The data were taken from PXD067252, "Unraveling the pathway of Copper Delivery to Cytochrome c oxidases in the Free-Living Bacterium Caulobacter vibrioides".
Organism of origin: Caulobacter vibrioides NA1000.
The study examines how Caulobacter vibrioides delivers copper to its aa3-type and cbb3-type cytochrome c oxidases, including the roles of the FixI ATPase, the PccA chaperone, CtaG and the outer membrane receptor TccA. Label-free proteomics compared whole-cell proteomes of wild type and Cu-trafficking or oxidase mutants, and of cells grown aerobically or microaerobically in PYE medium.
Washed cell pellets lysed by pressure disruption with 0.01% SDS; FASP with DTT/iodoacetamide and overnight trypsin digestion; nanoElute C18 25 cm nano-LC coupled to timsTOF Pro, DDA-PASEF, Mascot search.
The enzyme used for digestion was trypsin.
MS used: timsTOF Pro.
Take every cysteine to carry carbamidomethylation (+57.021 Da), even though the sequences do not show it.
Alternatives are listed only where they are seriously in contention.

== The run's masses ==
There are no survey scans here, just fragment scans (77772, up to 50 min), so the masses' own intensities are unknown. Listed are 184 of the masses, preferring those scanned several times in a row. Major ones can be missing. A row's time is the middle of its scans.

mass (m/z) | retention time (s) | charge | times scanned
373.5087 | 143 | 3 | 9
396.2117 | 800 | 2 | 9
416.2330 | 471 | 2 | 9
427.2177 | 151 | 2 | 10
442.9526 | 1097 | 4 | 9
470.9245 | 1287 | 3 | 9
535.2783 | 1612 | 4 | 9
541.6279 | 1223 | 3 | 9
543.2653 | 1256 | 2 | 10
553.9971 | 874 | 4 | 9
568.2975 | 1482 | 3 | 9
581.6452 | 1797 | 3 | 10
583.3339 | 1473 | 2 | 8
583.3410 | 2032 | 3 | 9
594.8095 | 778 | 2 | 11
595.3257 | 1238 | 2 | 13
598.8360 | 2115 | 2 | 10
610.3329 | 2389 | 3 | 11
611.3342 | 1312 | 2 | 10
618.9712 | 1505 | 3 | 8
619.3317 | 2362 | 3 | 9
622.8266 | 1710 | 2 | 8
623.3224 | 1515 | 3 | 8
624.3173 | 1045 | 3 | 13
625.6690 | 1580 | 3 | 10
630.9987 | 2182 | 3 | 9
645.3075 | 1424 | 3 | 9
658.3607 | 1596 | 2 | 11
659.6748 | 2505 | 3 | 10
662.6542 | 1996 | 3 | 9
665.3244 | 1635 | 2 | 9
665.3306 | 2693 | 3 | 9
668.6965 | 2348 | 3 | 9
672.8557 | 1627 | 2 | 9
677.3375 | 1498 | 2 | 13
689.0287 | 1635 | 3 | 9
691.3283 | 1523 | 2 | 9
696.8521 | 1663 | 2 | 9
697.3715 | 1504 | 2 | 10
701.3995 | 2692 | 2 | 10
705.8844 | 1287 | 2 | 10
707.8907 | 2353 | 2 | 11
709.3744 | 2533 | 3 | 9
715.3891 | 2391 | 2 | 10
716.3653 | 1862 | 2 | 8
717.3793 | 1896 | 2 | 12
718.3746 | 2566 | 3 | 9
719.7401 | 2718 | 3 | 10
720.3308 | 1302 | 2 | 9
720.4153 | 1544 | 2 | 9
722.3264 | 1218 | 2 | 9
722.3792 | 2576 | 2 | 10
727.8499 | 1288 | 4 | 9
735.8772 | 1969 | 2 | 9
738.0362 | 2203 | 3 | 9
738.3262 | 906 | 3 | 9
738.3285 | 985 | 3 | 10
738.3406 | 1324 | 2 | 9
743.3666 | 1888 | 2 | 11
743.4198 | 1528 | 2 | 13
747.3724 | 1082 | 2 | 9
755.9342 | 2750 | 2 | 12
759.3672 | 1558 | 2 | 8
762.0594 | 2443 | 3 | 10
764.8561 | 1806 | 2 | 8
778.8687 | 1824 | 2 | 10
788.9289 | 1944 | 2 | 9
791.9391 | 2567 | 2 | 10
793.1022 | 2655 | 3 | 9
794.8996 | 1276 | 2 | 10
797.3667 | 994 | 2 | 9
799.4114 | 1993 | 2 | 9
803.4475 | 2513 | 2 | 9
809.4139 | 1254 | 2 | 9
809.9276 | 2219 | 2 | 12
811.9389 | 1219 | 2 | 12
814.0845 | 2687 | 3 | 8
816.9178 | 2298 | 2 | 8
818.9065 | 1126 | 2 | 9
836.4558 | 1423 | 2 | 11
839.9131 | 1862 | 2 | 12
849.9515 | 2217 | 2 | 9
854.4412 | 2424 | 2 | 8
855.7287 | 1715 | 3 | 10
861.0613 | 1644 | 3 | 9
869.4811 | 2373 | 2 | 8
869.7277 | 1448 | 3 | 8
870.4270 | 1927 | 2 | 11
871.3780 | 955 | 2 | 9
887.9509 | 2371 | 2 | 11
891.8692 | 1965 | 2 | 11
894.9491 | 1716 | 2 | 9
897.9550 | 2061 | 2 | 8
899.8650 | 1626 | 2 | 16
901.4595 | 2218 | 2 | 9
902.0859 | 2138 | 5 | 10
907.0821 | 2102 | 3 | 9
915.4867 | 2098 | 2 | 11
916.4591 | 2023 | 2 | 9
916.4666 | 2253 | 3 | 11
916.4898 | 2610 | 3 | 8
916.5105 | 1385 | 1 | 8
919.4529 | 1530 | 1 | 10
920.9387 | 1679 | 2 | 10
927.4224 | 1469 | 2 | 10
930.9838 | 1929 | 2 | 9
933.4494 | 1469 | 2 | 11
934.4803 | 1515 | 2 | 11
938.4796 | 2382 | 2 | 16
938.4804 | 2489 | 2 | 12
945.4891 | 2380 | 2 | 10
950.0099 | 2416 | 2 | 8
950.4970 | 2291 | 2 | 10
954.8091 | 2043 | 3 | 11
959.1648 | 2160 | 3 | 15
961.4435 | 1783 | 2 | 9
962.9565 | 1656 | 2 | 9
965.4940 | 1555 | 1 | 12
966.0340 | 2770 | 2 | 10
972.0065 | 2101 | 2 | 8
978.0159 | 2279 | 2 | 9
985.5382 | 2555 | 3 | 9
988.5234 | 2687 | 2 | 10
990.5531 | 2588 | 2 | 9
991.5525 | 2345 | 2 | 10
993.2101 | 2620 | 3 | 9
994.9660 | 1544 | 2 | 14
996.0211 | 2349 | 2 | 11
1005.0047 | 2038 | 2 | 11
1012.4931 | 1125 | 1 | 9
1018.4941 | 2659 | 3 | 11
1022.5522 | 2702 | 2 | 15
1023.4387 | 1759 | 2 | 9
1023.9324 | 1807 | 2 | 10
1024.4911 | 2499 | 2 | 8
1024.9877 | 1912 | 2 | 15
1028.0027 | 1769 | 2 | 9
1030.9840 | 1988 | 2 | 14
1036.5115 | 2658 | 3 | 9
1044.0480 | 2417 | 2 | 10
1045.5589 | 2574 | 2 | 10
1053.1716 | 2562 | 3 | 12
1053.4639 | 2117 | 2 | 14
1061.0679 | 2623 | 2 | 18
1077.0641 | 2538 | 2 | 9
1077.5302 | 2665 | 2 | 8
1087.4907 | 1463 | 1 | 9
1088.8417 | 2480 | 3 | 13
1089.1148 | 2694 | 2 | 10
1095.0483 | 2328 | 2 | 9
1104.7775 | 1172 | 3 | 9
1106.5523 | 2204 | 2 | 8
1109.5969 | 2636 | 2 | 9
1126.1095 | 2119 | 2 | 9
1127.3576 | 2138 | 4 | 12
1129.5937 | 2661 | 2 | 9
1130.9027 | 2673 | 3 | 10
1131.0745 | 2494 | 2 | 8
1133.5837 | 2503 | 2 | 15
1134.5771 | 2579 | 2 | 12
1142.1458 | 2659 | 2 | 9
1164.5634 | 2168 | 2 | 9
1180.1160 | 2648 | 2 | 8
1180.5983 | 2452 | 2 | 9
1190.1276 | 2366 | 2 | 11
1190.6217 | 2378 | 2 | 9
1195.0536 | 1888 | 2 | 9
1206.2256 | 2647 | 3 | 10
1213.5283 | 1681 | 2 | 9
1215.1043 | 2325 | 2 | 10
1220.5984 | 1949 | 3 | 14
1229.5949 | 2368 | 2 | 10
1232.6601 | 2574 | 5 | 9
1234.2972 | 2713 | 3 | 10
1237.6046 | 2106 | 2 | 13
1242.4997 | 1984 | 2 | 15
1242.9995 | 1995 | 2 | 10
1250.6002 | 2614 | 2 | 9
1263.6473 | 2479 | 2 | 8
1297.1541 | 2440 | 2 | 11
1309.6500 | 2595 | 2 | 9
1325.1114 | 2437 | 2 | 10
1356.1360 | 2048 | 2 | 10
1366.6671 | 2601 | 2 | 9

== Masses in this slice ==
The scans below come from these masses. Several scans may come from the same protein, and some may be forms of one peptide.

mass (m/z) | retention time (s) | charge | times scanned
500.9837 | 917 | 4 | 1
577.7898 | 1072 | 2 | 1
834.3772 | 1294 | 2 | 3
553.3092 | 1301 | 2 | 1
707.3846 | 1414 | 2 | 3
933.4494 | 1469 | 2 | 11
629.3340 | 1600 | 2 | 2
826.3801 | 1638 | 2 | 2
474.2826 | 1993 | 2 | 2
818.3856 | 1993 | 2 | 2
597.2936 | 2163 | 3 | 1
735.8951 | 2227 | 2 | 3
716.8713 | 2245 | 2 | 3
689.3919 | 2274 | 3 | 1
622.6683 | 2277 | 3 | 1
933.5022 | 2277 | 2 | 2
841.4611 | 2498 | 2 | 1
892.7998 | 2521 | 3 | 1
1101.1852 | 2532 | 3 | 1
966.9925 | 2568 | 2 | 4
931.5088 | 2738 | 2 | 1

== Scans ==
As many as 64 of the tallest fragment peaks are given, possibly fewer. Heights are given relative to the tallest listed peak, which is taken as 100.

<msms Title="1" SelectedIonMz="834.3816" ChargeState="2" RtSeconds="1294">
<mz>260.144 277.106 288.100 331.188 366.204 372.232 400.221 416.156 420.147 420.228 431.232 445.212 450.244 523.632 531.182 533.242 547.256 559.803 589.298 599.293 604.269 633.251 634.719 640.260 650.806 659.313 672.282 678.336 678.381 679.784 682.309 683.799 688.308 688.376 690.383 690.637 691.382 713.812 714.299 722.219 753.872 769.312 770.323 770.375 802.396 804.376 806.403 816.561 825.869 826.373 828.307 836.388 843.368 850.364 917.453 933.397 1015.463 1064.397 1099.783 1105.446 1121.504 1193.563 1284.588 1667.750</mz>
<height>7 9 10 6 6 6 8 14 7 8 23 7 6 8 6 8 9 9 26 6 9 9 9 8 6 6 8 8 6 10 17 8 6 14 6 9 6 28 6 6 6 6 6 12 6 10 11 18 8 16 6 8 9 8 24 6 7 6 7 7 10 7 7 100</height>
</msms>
Explained peaks:
  431.232 y5
  589.298 y7
  688.376 y8
  917.453 y10
  1121.504 y12
  713.812 y15++
  400.221 b5
  547.256 b6
  604.269 b7
  825.869 prec-NH3++
  1667.750 prec
Possible identities:
* GALSAM(ox)GM(ox)DNVSAAGAGR	probable
Source protein: 1-deoxy-D-xylulose-5-phosphate synthase (dxs, B8GXC4)

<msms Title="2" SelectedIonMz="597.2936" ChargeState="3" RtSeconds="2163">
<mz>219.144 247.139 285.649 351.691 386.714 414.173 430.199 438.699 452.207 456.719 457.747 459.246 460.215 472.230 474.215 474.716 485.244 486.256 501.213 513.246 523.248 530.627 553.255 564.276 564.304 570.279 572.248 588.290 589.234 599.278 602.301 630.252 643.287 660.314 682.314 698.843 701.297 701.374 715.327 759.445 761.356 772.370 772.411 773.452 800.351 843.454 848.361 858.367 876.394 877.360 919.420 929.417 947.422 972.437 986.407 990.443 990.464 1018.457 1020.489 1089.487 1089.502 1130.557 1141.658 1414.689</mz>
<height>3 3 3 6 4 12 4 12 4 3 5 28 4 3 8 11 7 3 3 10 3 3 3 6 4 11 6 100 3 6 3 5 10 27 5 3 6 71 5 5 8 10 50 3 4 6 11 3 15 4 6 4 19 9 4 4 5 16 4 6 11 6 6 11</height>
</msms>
Explained peaks:
  459.246 y3
  588.290 y4
  701.374 y5
  772.411 y6
  386.714 y6++
  843.454 y7
  457.747 y8++
  1130.557 y10
  1414.689 y12
  472.230 y12+++
  772.370 y13++
  513.246 b4
  660.314 b5
  761.356 b6
  876.394 b7
  438.699 b7++
  947.422 b8
  474.215 b8++
  1018.457 b9
  1089.502 b10
  570.279 y4-H2O
  698.843 y12-H2O++
  929.417 b8-H2O
  990.464 a9
  501.213 internal HFTD
Possible identities:
* VFEHFTDAAALEFHR	confident
Source protein: Antibiotic biosynthesis monooxygenase family protein (CCNA_00194, A0A0H3C5D2)

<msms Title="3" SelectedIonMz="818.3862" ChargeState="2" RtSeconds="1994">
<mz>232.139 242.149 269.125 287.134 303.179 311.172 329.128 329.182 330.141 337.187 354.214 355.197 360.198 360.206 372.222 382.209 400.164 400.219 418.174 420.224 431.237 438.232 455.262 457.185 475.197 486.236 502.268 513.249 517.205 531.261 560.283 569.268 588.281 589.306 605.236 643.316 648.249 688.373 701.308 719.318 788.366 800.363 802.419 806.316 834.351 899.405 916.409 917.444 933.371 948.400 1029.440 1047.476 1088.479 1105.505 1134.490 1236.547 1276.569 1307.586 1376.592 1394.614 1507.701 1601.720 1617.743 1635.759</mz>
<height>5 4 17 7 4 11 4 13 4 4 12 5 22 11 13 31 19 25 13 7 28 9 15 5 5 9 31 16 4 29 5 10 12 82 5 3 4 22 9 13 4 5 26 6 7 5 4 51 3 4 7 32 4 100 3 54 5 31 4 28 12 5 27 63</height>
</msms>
Relative to scan 1, the neutral mass is about 31.99 Da lighter. Shared peaks include scan 1's b5, y5, y7, y8 and y10.
Explained peaks:
  232.139 y2
  303.179 y3
  360.198 y4
  431.237 y5
  502.268 y6
  589.306 y7
  688.373 y8
  802.419 y9
  917.444 y10
  1105.505 y12
  1236.547 y13
  1307.586 y14
  1394.614 y15
  1507.701 y16
  242.149 b3
  329.182 b4
  400.219 b5
  531.261 b6
  588.281 b7
  719.318 b8
  834.351 b9
  948.400 b10
  1134.490 b12
  1276.569 b14
  1088.479 y12-NH3
  1376.592 y15-H2O
  311.172 b4-H2O
  382.209 b5-H2O
  513.249 b6-H2O
  701.308 b8-H2O
  1029.440 b11-H2O
  372.222 a5
  560.283 a7
  1635.759 prec
  287.134 internal SAAG
Possible identities:
* GALSAMGMDNVSAAGAGR	confident
Source protein: 1-deoxy-D-xylulose-5-phosphate synthase (dxs, B8GXC4)

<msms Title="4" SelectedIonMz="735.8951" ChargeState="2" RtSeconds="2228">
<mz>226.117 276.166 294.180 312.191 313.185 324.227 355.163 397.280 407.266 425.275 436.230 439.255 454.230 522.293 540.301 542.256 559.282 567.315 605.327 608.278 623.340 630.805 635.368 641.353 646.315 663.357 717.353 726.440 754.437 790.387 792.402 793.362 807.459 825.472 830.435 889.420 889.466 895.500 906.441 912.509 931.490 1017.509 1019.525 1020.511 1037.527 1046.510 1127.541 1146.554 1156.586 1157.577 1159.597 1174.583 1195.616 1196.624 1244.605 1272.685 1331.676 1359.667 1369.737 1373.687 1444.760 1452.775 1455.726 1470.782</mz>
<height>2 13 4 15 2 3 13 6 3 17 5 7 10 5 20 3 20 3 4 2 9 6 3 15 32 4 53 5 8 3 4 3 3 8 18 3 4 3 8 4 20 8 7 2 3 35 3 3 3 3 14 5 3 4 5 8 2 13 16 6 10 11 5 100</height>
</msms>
Explained peaks:
  276.166 y2
  559.282 y5
  646.315 y6
  717.353 y7
  830.435 y8
  931.490 y9
  1046.510 y10
  1159.597 y11
  1272.685 y12
  1369.737 y13
  312.191 b3
  425.275 b4
  540.301 b5
  641.353 b6
  754.437 b7
  825.472 b8
  912.509 b9
  1195.616 b12
  542.256 y5-NH3
  294.180 b3-H2O
  407.266 b4-H2O
  522.293 b5-H2O
  623.340 b6-H2O
  807.459 b8-H2O
  397.280 a4
  726.440 a7
  1470.782 prec
  324.227 internal PLL
  439.255 internal PLLD
  1196.624 b12 M+1
Possible identities:
* TPLLDTIASPADTR	confident
Source protein: 1-deoxy-D-xylulose-5-phosphate synthase (dxs, B8GXC4)

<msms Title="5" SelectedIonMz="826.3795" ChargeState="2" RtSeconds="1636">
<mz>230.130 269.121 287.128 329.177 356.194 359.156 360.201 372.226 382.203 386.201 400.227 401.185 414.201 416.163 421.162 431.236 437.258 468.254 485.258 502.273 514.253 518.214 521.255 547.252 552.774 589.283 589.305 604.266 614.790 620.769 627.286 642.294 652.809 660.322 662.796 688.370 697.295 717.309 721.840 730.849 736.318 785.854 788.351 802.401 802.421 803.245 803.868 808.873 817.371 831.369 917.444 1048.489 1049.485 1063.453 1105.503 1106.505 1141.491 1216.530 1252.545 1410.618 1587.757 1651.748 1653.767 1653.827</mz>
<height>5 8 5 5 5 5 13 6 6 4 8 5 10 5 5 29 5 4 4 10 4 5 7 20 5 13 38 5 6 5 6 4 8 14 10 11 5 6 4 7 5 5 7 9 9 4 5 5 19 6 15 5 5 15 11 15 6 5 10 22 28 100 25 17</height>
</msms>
Relative to scan 1, this peptide measures about 16.00 Da lighter. Recurring here: scan 1's b6, b7, y5, y7, y8 and y10. Shifted by that mass: that scan's y12 to 1105.503.
Explained peaks:
  360.201 y4
  431.236 y5
  502.273 y6
  589.305 y7
  688.370 y8
  802.421 y9
  917.444 y10
  1048.489 y11
  1105.503 y12
  1252.545 y13
  1410.618 y15
  329.177 b4
  547.252 b6
  604.266 b7
  1063.453 b11
  414.201 y5-NH3
  697.295 y15-NH3++
  382.203 b5-H2O
  717.309 b8-H2O
  817.371 prec-H2O++
  1651.748 prec
  1049.485 y11 M+1
Possible identities:
* GALSAM(ox)GMDNVSAAGAGR	confident
Source protein: 1-deoxy-D-xylulose-5-phosphate synthase (dxs, B8GXC4)

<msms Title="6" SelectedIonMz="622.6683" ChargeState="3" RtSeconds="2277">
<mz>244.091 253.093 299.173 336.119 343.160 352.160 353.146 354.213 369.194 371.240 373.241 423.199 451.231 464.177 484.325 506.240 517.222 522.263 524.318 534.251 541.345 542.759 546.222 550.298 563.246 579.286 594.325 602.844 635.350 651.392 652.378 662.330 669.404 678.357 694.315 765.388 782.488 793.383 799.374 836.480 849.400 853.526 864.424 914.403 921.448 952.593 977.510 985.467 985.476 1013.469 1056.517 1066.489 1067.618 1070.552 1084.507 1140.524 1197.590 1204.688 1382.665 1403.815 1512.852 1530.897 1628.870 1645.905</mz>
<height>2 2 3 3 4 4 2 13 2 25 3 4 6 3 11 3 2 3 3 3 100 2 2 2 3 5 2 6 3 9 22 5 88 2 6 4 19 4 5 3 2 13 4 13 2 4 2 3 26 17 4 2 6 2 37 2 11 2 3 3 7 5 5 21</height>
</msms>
Explained peaks:
  371.240 y3
  484.325 y4
  541.345 y5
  669.404 y6
  782.488 y7
  853.526 y8
  952.593 y9
  1067.618 y10
  1204.688 y11
  602.844 y11++
  652.378 y12++
  1645.905 y15
  336.119 b3
  464.177 b4
  563.246 b5
  799.374 b7
  914.403 b8
  1013.469 b9
  1084.507 b10
  542.759 b10++
  1197.590 b11
  1382.665 b13
  354.213 y3-NH3
  524.318 y5-NH3
  594.325 y11-NH3++
  1512.852 y14-H2O
  1628.870 y15-NH3
  546.222 b5-NH3
  1066.489 b10-H2O
  985.476 a9
  1056.517 a10
  244.091 internal DQ
  253.093 internal HD
  299.173 internal IQG
  343.160 internal DQV
  352.160 internal VHD
  423.199 internal HDVA
  451.231 internal VVHD
Possible identities:
* GYDQVVHDVAIQGLPVR	confident
Source protein: 1-deoxy-D-xylulose-5-phosphate synthase (dxs, B8GXC4)

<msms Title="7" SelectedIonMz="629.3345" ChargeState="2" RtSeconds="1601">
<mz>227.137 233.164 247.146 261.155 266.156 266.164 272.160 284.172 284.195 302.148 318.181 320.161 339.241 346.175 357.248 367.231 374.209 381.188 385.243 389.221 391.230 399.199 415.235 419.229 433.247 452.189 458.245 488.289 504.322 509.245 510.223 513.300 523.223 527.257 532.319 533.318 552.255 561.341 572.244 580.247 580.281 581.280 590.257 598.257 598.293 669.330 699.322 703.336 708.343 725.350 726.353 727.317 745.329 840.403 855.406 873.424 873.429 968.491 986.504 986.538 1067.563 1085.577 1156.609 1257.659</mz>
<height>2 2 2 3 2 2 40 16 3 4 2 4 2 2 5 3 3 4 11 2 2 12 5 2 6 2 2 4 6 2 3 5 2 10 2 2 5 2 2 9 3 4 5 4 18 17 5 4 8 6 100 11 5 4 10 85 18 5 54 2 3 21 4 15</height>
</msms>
Explained peaks:
  284.172 y2
  399.199 y3
  527.257 y4
  598.293 y5
  669.330 y6
  726.353 y7
  873.424 y8
  986.504 y9
  1085.577 y10
  1156.609 y11
  272.160 b3
  385.243 b4
  532.319 b5
  381.188 y3-H2O
  509.245 y4-H2O
  580.281 y5-H2O
  708.343 y7-H2O
  855.406 y8-H2O
  968.491 y9-H2O
  1067.563 y10-H2O
  367.231 b4-H2O
  357.248 a4
  504.322 a5
  1257.659 prec
  284.195 internal AVL
  318.181 internal LFG
  389.221 internal LFGA
  452.189 internal AQDH
Possible identities:
* TAVLFGAAQDHK	confident
Source protein: Phosphoribosylamine--glycine ligase (purD, Q9ABD2)

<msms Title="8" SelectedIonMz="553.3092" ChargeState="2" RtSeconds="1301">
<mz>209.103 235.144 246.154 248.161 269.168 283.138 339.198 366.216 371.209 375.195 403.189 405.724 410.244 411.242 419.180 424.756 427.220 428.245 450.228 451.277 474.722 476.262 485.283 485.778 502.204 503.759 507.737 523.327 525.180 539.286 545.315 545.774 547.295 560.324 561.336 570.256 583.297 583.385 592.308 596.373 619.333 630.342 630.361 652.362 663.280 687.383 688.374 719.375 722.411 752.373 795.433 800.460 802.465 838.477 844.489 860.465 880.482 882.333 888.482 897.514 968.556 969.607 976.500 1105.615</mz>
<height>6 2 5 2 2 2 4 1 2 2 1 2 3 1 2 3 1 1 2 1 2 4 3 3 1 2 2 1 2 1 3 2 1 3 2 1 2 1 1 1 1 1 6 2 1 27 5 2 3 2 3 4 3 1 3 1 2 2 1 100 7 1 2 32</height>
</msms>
Explained peaks:
  246.154 y2
  375.195 y3
  630.361 y6
  687.383 y7
  800.460 y8
  897.514 y9
  968.556 y10
  209.103 b2
  476.262 b5
  547.295 b6
  366.216 b8++
  860.465 b9
  880.482 y9-NH3
  1105.615 prec
  523.327 internal PIGAAI
Possible identities:
* HAPIGAAIEAR	confident
Source protein: NADPH--hemoprotein reductase (CCNA_03159, A0A0H3CBK6)

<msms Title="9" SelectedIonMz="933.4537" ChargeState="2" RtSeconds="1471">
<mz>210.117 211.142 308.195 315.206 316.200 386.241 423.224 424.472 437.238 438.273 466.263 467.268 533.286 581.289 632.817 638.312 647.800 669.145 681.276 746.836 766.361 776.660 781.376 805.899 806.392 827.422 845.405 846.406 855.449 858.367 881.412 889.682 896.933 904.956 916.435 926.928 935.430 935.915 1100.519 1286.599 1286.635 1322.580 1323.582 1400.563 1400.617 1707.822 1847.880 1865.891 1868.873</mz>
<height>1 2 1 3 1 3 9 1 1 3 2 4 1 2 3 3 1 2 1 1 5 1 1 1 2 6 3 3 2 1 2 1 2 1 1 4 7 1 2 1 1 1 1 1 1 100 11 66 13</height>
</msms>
Explained peaks: none made
Possible identities: not identified

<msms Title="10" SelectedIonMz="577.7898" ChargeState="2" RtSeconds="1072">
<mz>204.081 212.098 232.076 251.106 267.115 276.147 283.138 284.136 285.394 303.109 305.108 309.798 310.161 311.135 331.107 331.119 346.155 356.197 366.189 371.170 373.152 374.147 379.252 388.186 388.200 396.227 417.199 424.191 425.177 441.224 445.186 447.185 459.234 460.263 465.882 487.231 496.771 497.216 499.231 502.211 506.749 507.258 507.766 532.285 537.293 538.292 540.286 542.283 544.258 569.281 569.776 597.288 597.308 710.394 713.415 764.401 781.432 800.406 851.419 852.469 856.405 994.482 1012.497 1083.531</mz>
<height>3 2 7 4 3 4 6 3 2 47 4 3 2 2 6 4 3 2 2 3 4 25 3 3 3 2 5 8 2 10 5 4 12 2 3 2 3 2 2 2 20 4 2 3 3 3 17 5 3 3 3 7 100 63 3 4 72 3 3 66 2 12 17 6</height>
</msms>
Explained peaks:
  441.224 y3
  540.286 y4
  597.308 y5
  710.394 y6
  781.432 y7
  852.469 y8
  1012.497 y9
  506.749 y9++
  1083.531 y10
  303.109 b3
  374.147 b4
  445.186 b5
  851.419 b9
  424.191 y3-NH3
  764.401 y7-NH3
  994.482 y9-H2O
  597.288 b7-H2O
  346.155 a4
  569.281 prec-NH3++
  204.081 internal AC-CO
  232.076 internal AC
Possible identities:
* AACAALGVHER	confident
Source protein: Antibiotic biosynthesis monooxygenase family protein (CCNA_00194, A0A0H3C5D2)

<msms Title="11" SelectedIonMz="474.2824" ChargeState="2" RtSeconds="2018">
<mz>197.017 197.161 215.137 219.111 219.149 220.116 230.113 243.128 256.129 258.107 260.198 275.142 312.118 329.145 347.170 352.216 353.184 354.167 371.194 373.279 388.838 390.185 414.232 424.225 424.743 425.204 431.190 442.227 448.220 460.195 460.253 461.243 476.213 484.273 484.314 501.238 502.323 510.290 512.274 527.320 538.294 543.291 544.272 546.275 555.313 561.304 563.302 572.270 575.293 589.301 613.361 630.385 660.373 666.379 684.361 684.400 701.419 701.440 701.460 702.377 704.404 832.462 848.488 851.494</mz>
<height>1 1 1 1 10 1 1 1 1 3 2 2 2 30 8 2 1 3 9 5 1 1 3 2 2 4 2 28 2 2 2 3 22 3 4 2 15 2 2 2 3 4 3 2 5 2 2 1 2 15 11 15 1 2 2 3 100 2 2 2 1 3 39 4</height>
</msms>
Explained peaks:
  260.198 y2
  373.279 y3
  502.323 y4
  630.385 y5
  701.419 y6
  848.488 y7
  424.743 y7++
  575.293 b5
  484.314 y4-H2O
  613.361 y5-NH3
  684.400 y6-NH3
  219.149 a2
  219.111 internal FA
  230.113 internal QE-CO
  258.107 internal QE
  329.145 internal AQE
  347.170 internal FAQ
  353.184 internal QEL-H2O
  371.194 internal QEL
  442.227 internal AQEL
  476.213 internal FAQE
  484.273 internal QELI
Possible identities:
* VFAQELIK	confident
Source protein: 1-deoxy-D-xylulose-5-phosphate synthase (dxs, B8GXC4)

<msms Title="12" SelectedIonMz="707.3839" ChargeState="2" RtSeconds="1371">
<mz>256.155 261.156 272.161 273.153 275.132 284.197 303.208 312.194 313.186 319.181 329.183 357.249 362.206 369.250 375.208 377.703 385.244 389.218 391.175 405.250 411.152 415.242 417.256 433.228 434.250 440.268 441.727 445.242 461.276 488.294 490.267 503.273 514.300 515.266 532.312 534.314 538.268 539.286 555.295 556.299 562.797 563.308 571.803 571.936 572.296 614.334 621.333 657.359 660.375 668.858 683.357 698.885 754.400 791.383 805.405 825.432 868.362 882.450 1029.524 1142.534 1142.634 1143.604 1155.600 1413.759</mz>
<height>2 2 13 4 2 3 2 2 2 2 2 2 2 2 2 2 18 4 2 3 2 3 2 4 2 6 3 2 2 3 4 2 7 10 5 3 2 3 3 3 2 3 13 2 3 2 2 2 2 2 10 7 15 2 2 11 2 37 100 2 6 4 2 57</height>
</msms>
Compared with scan 7, this peptide measures about 156.10 Da heavier. The peaks in common include scan 7's b3, b4 and b5. Moved by the same mass: that scan's y2 to 440.268 (y3 here), y3 to 555.295 (y4 here), y4 to 683.357 (y5 here), y5 to 754.400 (y6 here), y6 to 825.432 (y7 here).
Explained peaks:
  303.208 y2
  440.268 y3
  555.295 y4
  683.357 y5
  754.400 y6
  377.703 y6++
  825.432 y7
  882.450 y8
  441.727 y8++
  1029.524 y9
  515.266 y9++
  571.803 y10++
  621.333 y11++
  272.161 b3
  385.244 b4
  532.312 b5
  660.375 b7
  538.268 y4-NH3
  562.797 y10-H2O++
  514.300 b5-H2O
  357.249 a4
  1413.759 prec
  284.197 internal AVL
  389.218 internal LFGA
Possible identities:
* TAVLFGAAQDHKR	confident
Source protein: Phosphoribosylamine--glycine ligase (purD, Q9ABD2)

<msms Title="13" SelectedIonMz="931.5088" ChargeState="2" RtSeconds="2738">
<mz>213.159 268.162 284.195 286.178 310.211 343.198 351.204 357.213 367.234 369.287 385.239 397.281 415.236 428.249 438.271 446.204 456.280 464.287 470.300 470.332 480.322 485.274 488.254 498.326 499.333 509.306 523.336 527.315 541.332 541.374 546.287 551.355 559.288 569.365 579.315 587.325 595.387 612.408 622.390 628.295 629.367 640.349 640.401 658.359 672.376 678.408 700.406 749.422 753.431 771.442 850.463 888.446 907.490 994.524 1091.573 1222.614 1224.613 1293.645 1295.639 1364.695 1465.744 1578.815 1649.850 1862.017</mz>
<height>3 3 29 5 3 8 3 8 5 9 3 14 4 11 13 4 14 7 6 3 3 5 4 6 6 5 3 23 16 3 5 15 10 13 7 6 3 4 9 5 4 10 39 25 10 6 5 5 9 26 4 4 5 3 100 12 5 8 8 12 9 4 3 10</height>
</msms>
Explained peaks:
  351.204 y3
  464.287 y4
  579.315 y5
  749.422 y7
  850.463 y8
  907.490 y9
  994.524 y10
  1091.573 y11
  546.287 y11++
  1222.614 y12
  1293.645 y13
  1364.695 y14
  1465.744 y15
  1578.815 y16
  1649.850 y17
  213.159 b2
  284.195 b3
  397.281 b4
  498.326 b5
  569.365 b6
  640.401 b7
  771.442 b8
  480.322 b5-H2O
  551.355 b6-H2O
  622.390 b7-H2O
  753.431 b8-H2O
  369.287 a4
  470.332 a5
  541.374 a6
  612.408 a7
  1862.017 prec
  286.178 internal AIT
  357.213 internal AITA
Possible identities:
* IVAITAAMPSGTGLDLFGK	confident
Source protein: 1-deoxy-D-xylulose-5-phosphate synthase (dxs, B8GXC4)

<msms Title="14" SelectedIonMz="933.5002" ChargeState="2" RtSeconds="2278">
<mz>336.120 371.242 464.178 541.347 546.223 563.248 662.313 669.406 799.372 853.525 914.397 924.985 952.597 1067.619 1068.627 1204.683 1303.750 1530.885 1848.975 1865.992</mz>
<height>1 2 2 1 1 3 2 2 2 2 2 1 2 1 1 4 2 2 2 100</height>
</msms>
The same neutral mass as scan 6, in a different charge state and at about the same time. Recurring here: scan 6's b8, y3, y5, y6, y8, y9, y10 and y11.
Explained peaks:
  371.242 y3
  541.347 y5
  669.406 y6
  853.525 y8
  952.597 y9
  1067.619 y10
  1204.683 y11
  1303.750 y12
  1530.885 y14
  336.120 b3
  464.178 b4
  563.248 b5
  662.313 b6
  799.372 b7
  914.397 b8
  546.223 b5-NH3
  924.985 prec-NH3++
  1865.992 prec
  1068.627 y10 M+1
Possible identities:
* GYDQVVHDVAIQGLPVR	confident
Source protein: 1-deoxy-D-xylulose-5-phosphate synthase (dxs, B8GXC4)

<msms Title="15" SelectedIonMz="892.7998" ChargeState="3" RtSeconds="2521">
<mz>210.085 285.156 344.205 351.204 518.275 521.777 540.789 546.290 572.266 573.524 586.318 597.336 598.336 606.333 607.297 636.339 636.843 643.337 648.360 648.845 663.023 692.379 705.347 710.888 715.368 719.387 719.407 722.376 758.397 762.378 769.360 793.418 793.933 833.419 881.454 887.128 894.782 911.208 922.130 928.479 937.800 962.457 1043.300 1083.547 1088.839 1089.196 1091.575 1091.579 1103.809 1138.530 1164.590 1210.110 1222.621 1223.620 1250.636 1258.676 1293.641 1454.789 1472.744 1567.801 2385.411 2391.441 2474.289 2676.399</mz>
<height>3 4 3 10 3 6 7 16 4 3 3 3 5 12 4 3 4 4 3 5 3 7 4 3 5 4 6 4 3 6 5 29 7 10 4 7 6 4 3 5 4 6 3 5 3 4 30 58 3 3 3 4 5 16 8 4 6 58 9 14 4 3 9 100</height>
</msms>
Compared with scan 13, the neutral mass is about 814.37 Da heavier. Recurring here: scan 13's y3, y11, y11++, y12 and y13. Shifted by that mass: that scan's b7 to 1454.789 (b14 here).
Explained peaks:
  351.204 y3
  1091.575 y11
  546.290 y11++
  1222.621 y12
  1293.641 y13
  572.266 b5
  928.479 b8
  606.333 b11++
  692.379 b13++
  1454.789 b14
  793.418 b15++
  540.789 b10-H2O++
  597.336 b11-H2O++
  719.387 b14-NH3++
  1567.801 b15-H2O
  833.419 b16-NH3++
  887.128 prec-NH3+++
  2676.399 prec
Possible identities:
* QAEKDDKIVAITAAMPSGTGLDLFGK	probable
Source protein: 1-deoxy-D-xylulose-5-phosphate synthase (dxs, B8GXC4)

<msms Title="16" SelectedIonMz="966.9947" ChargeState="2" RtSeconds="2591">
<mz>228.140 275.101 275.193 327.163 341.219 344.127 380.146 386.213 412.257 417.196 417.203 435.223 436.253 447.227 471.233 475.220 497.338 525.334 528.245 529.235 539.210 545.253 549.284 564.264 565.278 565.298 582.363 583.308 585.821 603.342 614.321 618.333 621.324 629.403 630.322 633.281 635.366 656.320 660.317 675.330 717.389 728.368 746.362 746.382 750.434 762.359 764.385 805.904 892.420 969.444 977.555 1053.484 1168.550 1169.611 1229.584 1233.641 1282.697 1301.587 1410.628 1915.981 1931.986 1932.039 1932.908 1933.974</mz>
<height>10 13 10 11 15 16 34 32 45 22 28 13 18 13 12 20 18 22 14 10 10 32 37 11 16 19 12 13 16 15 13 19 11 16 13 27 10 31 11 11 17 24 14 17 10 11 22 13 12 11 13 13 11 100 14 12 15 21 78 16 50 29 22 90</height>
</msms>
Explained peaks:
  629.403 y5
  1169.611 y11
  1282.697 y12
  380.146 b3
  564.264 b5
  764.385 b7
  275.101 b2-H2O
  475.220 b4-H2O
  633.281 b6-H2O
  746.362 b7-H2O
  435.223 internal YSIA
Possible identities:
* EYSIASLPDDGGVELIVR	probable
Source protein: NADPH--hemoprotein reductase (CCNA_03159, A0A0H3CBK6)
Another precursor seems to contribute: LNLAIGANNLFDEYPNR/2 at m/z 967.49, with b3 341.219, y3 386.213, b4 412.257, b6 582.363

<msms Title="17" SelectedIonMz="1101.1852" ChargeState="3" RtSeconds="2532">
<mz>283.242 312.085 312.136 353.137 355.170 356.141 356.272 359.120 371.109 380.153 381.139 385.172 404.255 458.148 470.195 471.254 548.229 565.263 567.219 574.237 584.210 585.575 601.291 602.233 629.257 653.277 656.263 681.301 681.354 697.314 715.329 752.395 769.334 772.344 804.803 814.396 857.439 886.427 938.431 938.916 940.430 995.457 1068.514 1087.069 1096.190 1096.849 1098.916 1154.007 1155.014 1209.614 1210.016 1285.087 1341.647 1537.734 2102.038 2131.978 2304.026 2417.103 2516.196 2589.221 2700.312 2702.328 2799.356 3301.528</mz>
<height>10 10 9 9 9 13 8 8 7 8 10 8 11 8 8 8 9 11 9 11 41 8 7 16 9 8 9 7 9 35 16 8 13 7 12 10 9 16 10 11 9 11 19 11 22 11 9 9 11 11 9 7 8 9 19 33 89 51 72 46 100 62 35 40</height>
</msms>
Explained peaks:
  404.255 y3
  2131.978 y21
  2304.026 y23
  2417.103 y24
  2516.196 y25
  2700.312 y27
  2799.356 y28
  602.233 b6
  715.329 b7
  1285.087 y26-H2O++
  1341.647 y27-H2O++
  697.314 b7-H2O
  769.334 b8-NH3
  1537.734 b17-H2O
  3301.528 prec
  359.120 internal EDN
Possible identities:
* GEDNSVIAVIGDGSLGAGMAYEAM(ox)NAATDTTKR	possible
* GEDNSVIAVIGDGSLGAGM(ox)AYEAMNAATDTTKR	unlikely
Source protein: 1-deoxy-D-xylulose-5-phosphate synthase (dxs, B8GXC4)

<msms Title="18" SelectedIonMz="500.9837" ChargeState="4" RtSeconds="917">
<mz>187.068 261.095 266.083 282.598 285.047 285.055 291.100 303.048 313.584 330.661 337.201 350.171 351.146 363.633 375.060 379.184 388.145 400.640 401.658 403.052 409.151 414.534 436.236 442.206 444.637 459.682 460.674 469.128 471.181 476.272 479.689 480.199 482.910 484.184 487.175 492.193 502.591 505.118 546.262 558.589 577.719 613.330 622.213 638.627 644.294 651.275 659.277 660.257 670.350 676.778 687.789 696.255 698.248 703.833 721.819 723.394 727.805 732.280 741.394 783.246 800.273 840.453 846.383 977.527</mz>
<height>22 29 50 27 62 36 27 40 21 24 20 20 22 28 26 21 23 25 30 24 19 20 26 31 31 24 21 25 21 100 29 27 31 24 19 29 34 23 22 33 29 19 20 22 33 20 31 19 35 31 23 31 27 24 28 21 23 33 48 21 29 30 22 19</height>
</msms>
Explained peaks:
  476.272 y4
  613.330 y5
  670.350 y6
  741.394 y7
  840.453 y8
  977.527 y9
  703.833 y14++
Possible identities:
* AEQHEGGEADHVAGHIESK	probable
Source protein: Nickel-cobalt-cadmium resistance protein NccB (CCNA_02807, A0A0H3CAR8)

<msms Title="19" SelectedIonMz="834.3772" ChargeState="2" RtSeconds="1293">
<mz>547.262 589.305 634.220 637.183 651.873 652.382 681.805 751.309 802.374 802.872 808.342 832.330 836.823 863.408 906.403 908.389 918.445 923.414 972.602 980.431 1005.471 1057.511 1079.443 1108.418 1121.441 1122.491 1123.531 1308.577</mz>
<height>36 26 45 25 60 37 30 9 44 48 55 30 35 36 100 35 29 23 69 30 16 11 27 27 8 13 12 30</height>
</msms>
Compared with scan 5, this peptide measures about 16.00 Da heavier. Shared peaks include scan 5's b6 and y7. Moved by the same mass: that scan's b11 to 1079.443.
Explained peaks:
  589.305 y7
  547.262 b6
  751.309 b8
  1079.443 b11
  1308.577 b14
  802.374 prec-CH4SO++
  802.872 prec-CH4SO++ M+1
Possible identities:
* GALSAM(ox)GM(ox)DNVSAAGAGR	possible
Source protein: 1-deoxy-D-xylulose-5-phosphate synthase (dxs, B8GXC4), if the peptide is right

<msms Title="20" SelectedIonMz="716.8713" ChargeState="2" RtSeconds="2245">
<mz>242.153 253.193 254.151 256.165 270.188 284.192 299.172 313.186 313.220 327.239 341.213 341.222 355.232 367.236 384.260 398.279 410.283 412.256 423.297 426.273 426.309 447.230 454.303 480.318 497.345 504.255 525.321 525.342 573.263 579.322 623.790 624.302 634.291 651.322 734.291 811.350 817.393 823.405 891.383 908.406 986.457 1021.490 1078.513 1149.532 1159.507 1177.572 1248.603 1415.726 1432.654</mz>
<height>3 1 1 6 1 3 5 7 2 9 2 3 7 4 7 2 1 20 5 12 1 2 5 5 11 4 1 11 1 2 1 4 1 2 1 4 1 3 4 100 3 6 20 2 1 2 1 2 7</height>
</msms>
Explained peaks:
  447.230 y4
  504.255 y5
  651.322 y6
  811.350 y7
  908.406 y8
  1021.490 y9
  1078.513 y10
  1177.572 y11
  1248.603 y12
  256.165 b3
  355.232 b4
  412.256 b5
  525.342 b6
  634.291 y6-NH3
  891.383 y8-NH3
  327.239 a4
  384.260 a5
  497.345 a6
  299.172 internal AAVG
  367.236 internal VGIP
Possible identities:
* LAAVGIPCFGGSQR	confident
Source protein: Phosphoribosylamine--glycine ligase (purD, Q9ABD2)

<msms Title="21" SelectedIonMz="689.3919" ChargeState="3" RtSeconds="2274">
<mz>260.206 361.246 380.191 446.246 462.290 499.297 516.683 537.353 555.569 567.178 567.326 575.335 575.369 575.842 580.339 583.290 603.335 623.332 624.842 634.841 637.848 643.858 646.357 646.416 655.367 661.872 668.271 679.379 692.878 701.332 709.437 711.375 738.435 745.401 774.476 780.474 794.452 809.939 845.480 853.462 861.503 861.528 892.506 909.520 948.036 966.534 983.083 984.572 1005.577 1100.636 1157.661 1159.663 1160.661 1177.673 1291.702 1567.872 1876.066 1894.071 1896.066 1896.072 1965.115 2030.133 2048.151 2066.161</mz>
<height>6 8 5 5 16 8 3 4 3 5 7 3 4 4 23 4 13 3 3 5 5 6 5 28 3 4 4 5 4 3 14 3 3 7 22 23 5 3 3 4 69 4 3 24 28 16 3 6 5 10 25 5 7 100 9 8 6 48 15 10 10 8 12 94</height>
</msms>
Explained peaks:
  361.246 y3
  462.290 y4
  575.369 y5
  646.416 y6
  774.476 y7
  861.503 y8
  1100.636 y11
  1157.661 y12
  643.858 y13++
  679.379 y14++
  1567.872 y16
  1894.071 y19
  1965.115 y20
  499.297 b5
  709.437 b7
  780.474 b8
  909.520 b9
  966.534 b10
  603.335 b13++
  853.462 b18++
  634.841 y13-H2O++
  1876.066 y19-H2O
  892.506 b9-NH3
  637.848 b14-H2O++
  2066.161 prec
Possible identities:
* TAGLRPLAEGGT(-h2o)VSQALTTLK	probable
Source protein: CarD-family transcriptional regulator (CCNA_00690, A0A0H3C7K7)

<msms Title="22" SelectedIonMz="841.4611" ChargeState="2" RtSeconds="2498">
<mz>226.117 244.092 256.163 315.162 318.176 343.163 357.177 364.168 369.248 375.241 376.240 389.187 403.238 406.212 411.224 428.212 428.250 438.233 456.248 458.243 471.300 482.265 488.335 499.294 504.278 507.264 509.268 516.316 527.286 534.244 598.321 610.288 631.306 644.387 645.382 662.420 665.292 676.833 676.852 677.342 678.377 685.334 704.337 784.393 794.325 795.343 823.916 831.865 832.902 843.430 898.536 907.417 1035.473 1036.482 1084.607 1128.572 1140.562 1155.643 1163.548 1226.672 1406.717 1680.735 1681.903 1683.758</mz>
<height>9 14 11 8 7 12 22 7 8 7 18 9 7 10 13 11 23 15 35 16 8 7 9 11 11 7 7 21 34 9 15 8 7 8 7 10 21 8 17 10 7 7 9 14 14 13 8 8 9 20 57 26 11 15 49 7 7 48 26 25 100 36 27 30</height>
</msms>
Explained peaks:
  504.278 y4
  898.536 y8
  1084.607 y10
  1155.643 y11
  1226.672 y12
  357.177 b4
  456.248 b5
  527.286 b6
  598.321 b7
  784.393 b9
  438.233 b5-H2O
  509.268 b6-H2O
  428.250 a5
  244.092 internal GDA
  343.163 internal GDAV
  411.224 internal EPLA
Possible identities:
* LGDAVAAGEPLALIESR	probable
Source protein: Nickel-cobalt-cadmium resistance protein NccB (CCNA_02807, A0A0H3CAR8)
Another precursor seems to contribute: LAAFLQQLEMESNGK/2 at m/z 839.93, with y3 318.176, b4 403.238, y6 665.292, y8 907.417, y10 1163.548

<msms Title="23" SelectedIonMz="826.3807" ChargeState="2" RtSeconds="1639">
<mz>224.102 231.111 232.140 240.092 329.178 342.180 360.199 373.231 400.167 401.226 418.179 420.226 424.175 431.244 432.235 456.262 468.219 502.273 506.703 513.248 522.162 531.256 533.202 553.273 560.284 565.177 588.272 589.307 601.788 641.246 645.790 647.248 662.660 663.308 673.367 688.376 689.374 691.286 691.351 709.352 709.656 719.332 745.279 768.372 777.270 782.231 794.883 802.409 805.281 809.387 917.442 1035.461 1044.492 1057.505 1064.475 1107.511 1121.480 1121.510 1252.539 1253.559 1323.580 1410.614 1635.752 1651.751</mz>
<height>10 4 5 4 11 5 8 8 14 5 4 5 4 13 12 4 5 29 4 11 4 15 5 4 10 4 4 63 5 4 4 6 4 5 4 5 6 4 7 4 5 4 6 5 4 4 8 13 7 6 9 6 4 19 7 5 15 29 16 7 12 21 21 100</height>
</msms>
Same precursor as scan 5 and at about the same time. A modification may sit on another residue here, which would move the fragments between the two sites. The peaks in common include scan 5's y5, y6, y7, y8, y9, y10, y13 and y15.
Explained peaks:
  232.140 y2
  360.199 y4
  431.244 y5
  502.273 y6
  589.307 y7
  688.376 y8
  802.409 y9
  917.442 y10
  1064.475 y11
  1121.510 y12
  1252.539 y13
  1323.580 y14
  1410.614 y15
  329.178 b4
  531.256 b6
  588.272 b7
  1057.505 y12-CH4SO
  513.248 b6-H2O
  560.284 a7
  1651.751 prec
Possible identities:
* GALSAMGM(ox)DNVSAAGAGR	confident
Source protein: 1-deoxy-D-xylulose-5-phosphate synthase (dxs, B8GXC4)

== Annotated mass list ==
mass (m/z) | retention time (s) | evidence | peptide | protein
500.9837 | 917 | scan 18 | AEQHEGGEADHVAGHIESK | Nickel-cobalt-cadmium resistance protein NccB (A0A0H3CAR8)
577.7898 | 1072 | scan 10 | AACAALGVHER | Antibiotic biosynthesis monooxygenase family protein (A0A0H3C5D2)
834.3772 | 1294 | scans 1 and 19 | GALSAM(ox)GM(ox)DNVSAAGAGR | dxs
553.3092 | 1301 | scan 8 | HAPIGAAIEAR | NADPH--hemoprotein reductase (A0A0H3CBK6)
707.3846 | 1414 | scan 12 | TAVLFGAAQDHKR | purD
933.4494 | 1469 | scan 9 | unknown | -
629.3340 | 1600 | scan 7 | TAVLFGAAQDHK | purD
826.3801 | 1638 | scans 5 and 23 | GALSAMGM(ox)DNVSAAGAGR | dxs
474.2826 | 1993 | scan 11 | VFAQELIK | dxs
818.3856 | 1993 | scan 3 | GALSAMGMDNVSAAGAGR | dxs
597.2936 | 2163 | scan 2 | VFEHFTDAAALEFHR | Antibiotic biosynthesis monooxygenase family protein (A0A0H3C5D2)
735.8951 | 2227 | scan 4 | TPLLDTIASPADTR | dxs
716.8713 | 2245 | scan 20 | LAAVGIPCFGGSQR | purD
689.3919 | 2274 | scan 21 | TAGLRPLAEGGT(-h2o)VSQALTTLK | CarD-family transcriptional regulator (A0A0H3C7K7)
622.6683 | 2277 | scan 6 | GYDQVVHDVAIQGLPVR | dxs
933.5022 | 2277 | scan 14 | GYDQVVHDVAIQGLPVR | dxs
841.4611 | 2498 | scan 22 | LGDAVAAGEPLALIESR | Nickel-cobalt-cadmium resistance protein NccB (A0A0H3CAR8)
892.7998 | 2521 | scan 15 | QAEKDDKIVAITAAMPSGTGLDLFGK | dxs
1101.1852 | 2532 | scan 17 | GEDNSVIAVIGDGSLGAGMAYEAM(ox)NAATDTTKR (site uncertain) | dxs
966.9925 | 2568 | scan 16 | EYSIASLPDDGGVELIVR | NADPH--hemoprotein reductase (A0A0H3CBK6)
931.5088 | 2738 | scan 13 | IVAITAAMPSGTGLDLFGK | dxs

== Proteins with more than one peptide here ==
- Scans 1, 3, 4, 5, 6, 11, 13, 14, 15, 17 and 23: 7 peptides of 1-deoxy-D-xylulose-5-phosphate synthase (dxs, B8GXC4). These scans cover residues 5-18, 138-170, 323-356, 398-414 and 621-638 of its 640 residues. Scan 19 may belong here too.
- Scans 2 and 10: 2 peptides of Antibiotic biosynthesis monooxygenase family protein (CCNA_00194, A0A0H3C5D2). These scans cover residues 53-67 and 77-87 of its 100 residues.
- Scans 7, 12 and 20: 3 peptides of Phosphoribosylamine--glycine ligase (purD, Q9ABD2). These scans cover residues 85-98 and 205-217 of its 427 residues.
- Scans 8 and 16: 2 peptides of NADPH--hemoprotein reductase (CCNA_03159, A0A0H3CBK6). These scans cover residues 309-326 and 345-355 of its 504 residues.
- Scans 18 and 22: 2 peptides of Nickel-cobalt-cadmium resistance protein NccB (CCNA_02807, A0A0H3CAR8). These scans cover residues 46-64 and 133-149 of its 411 residues.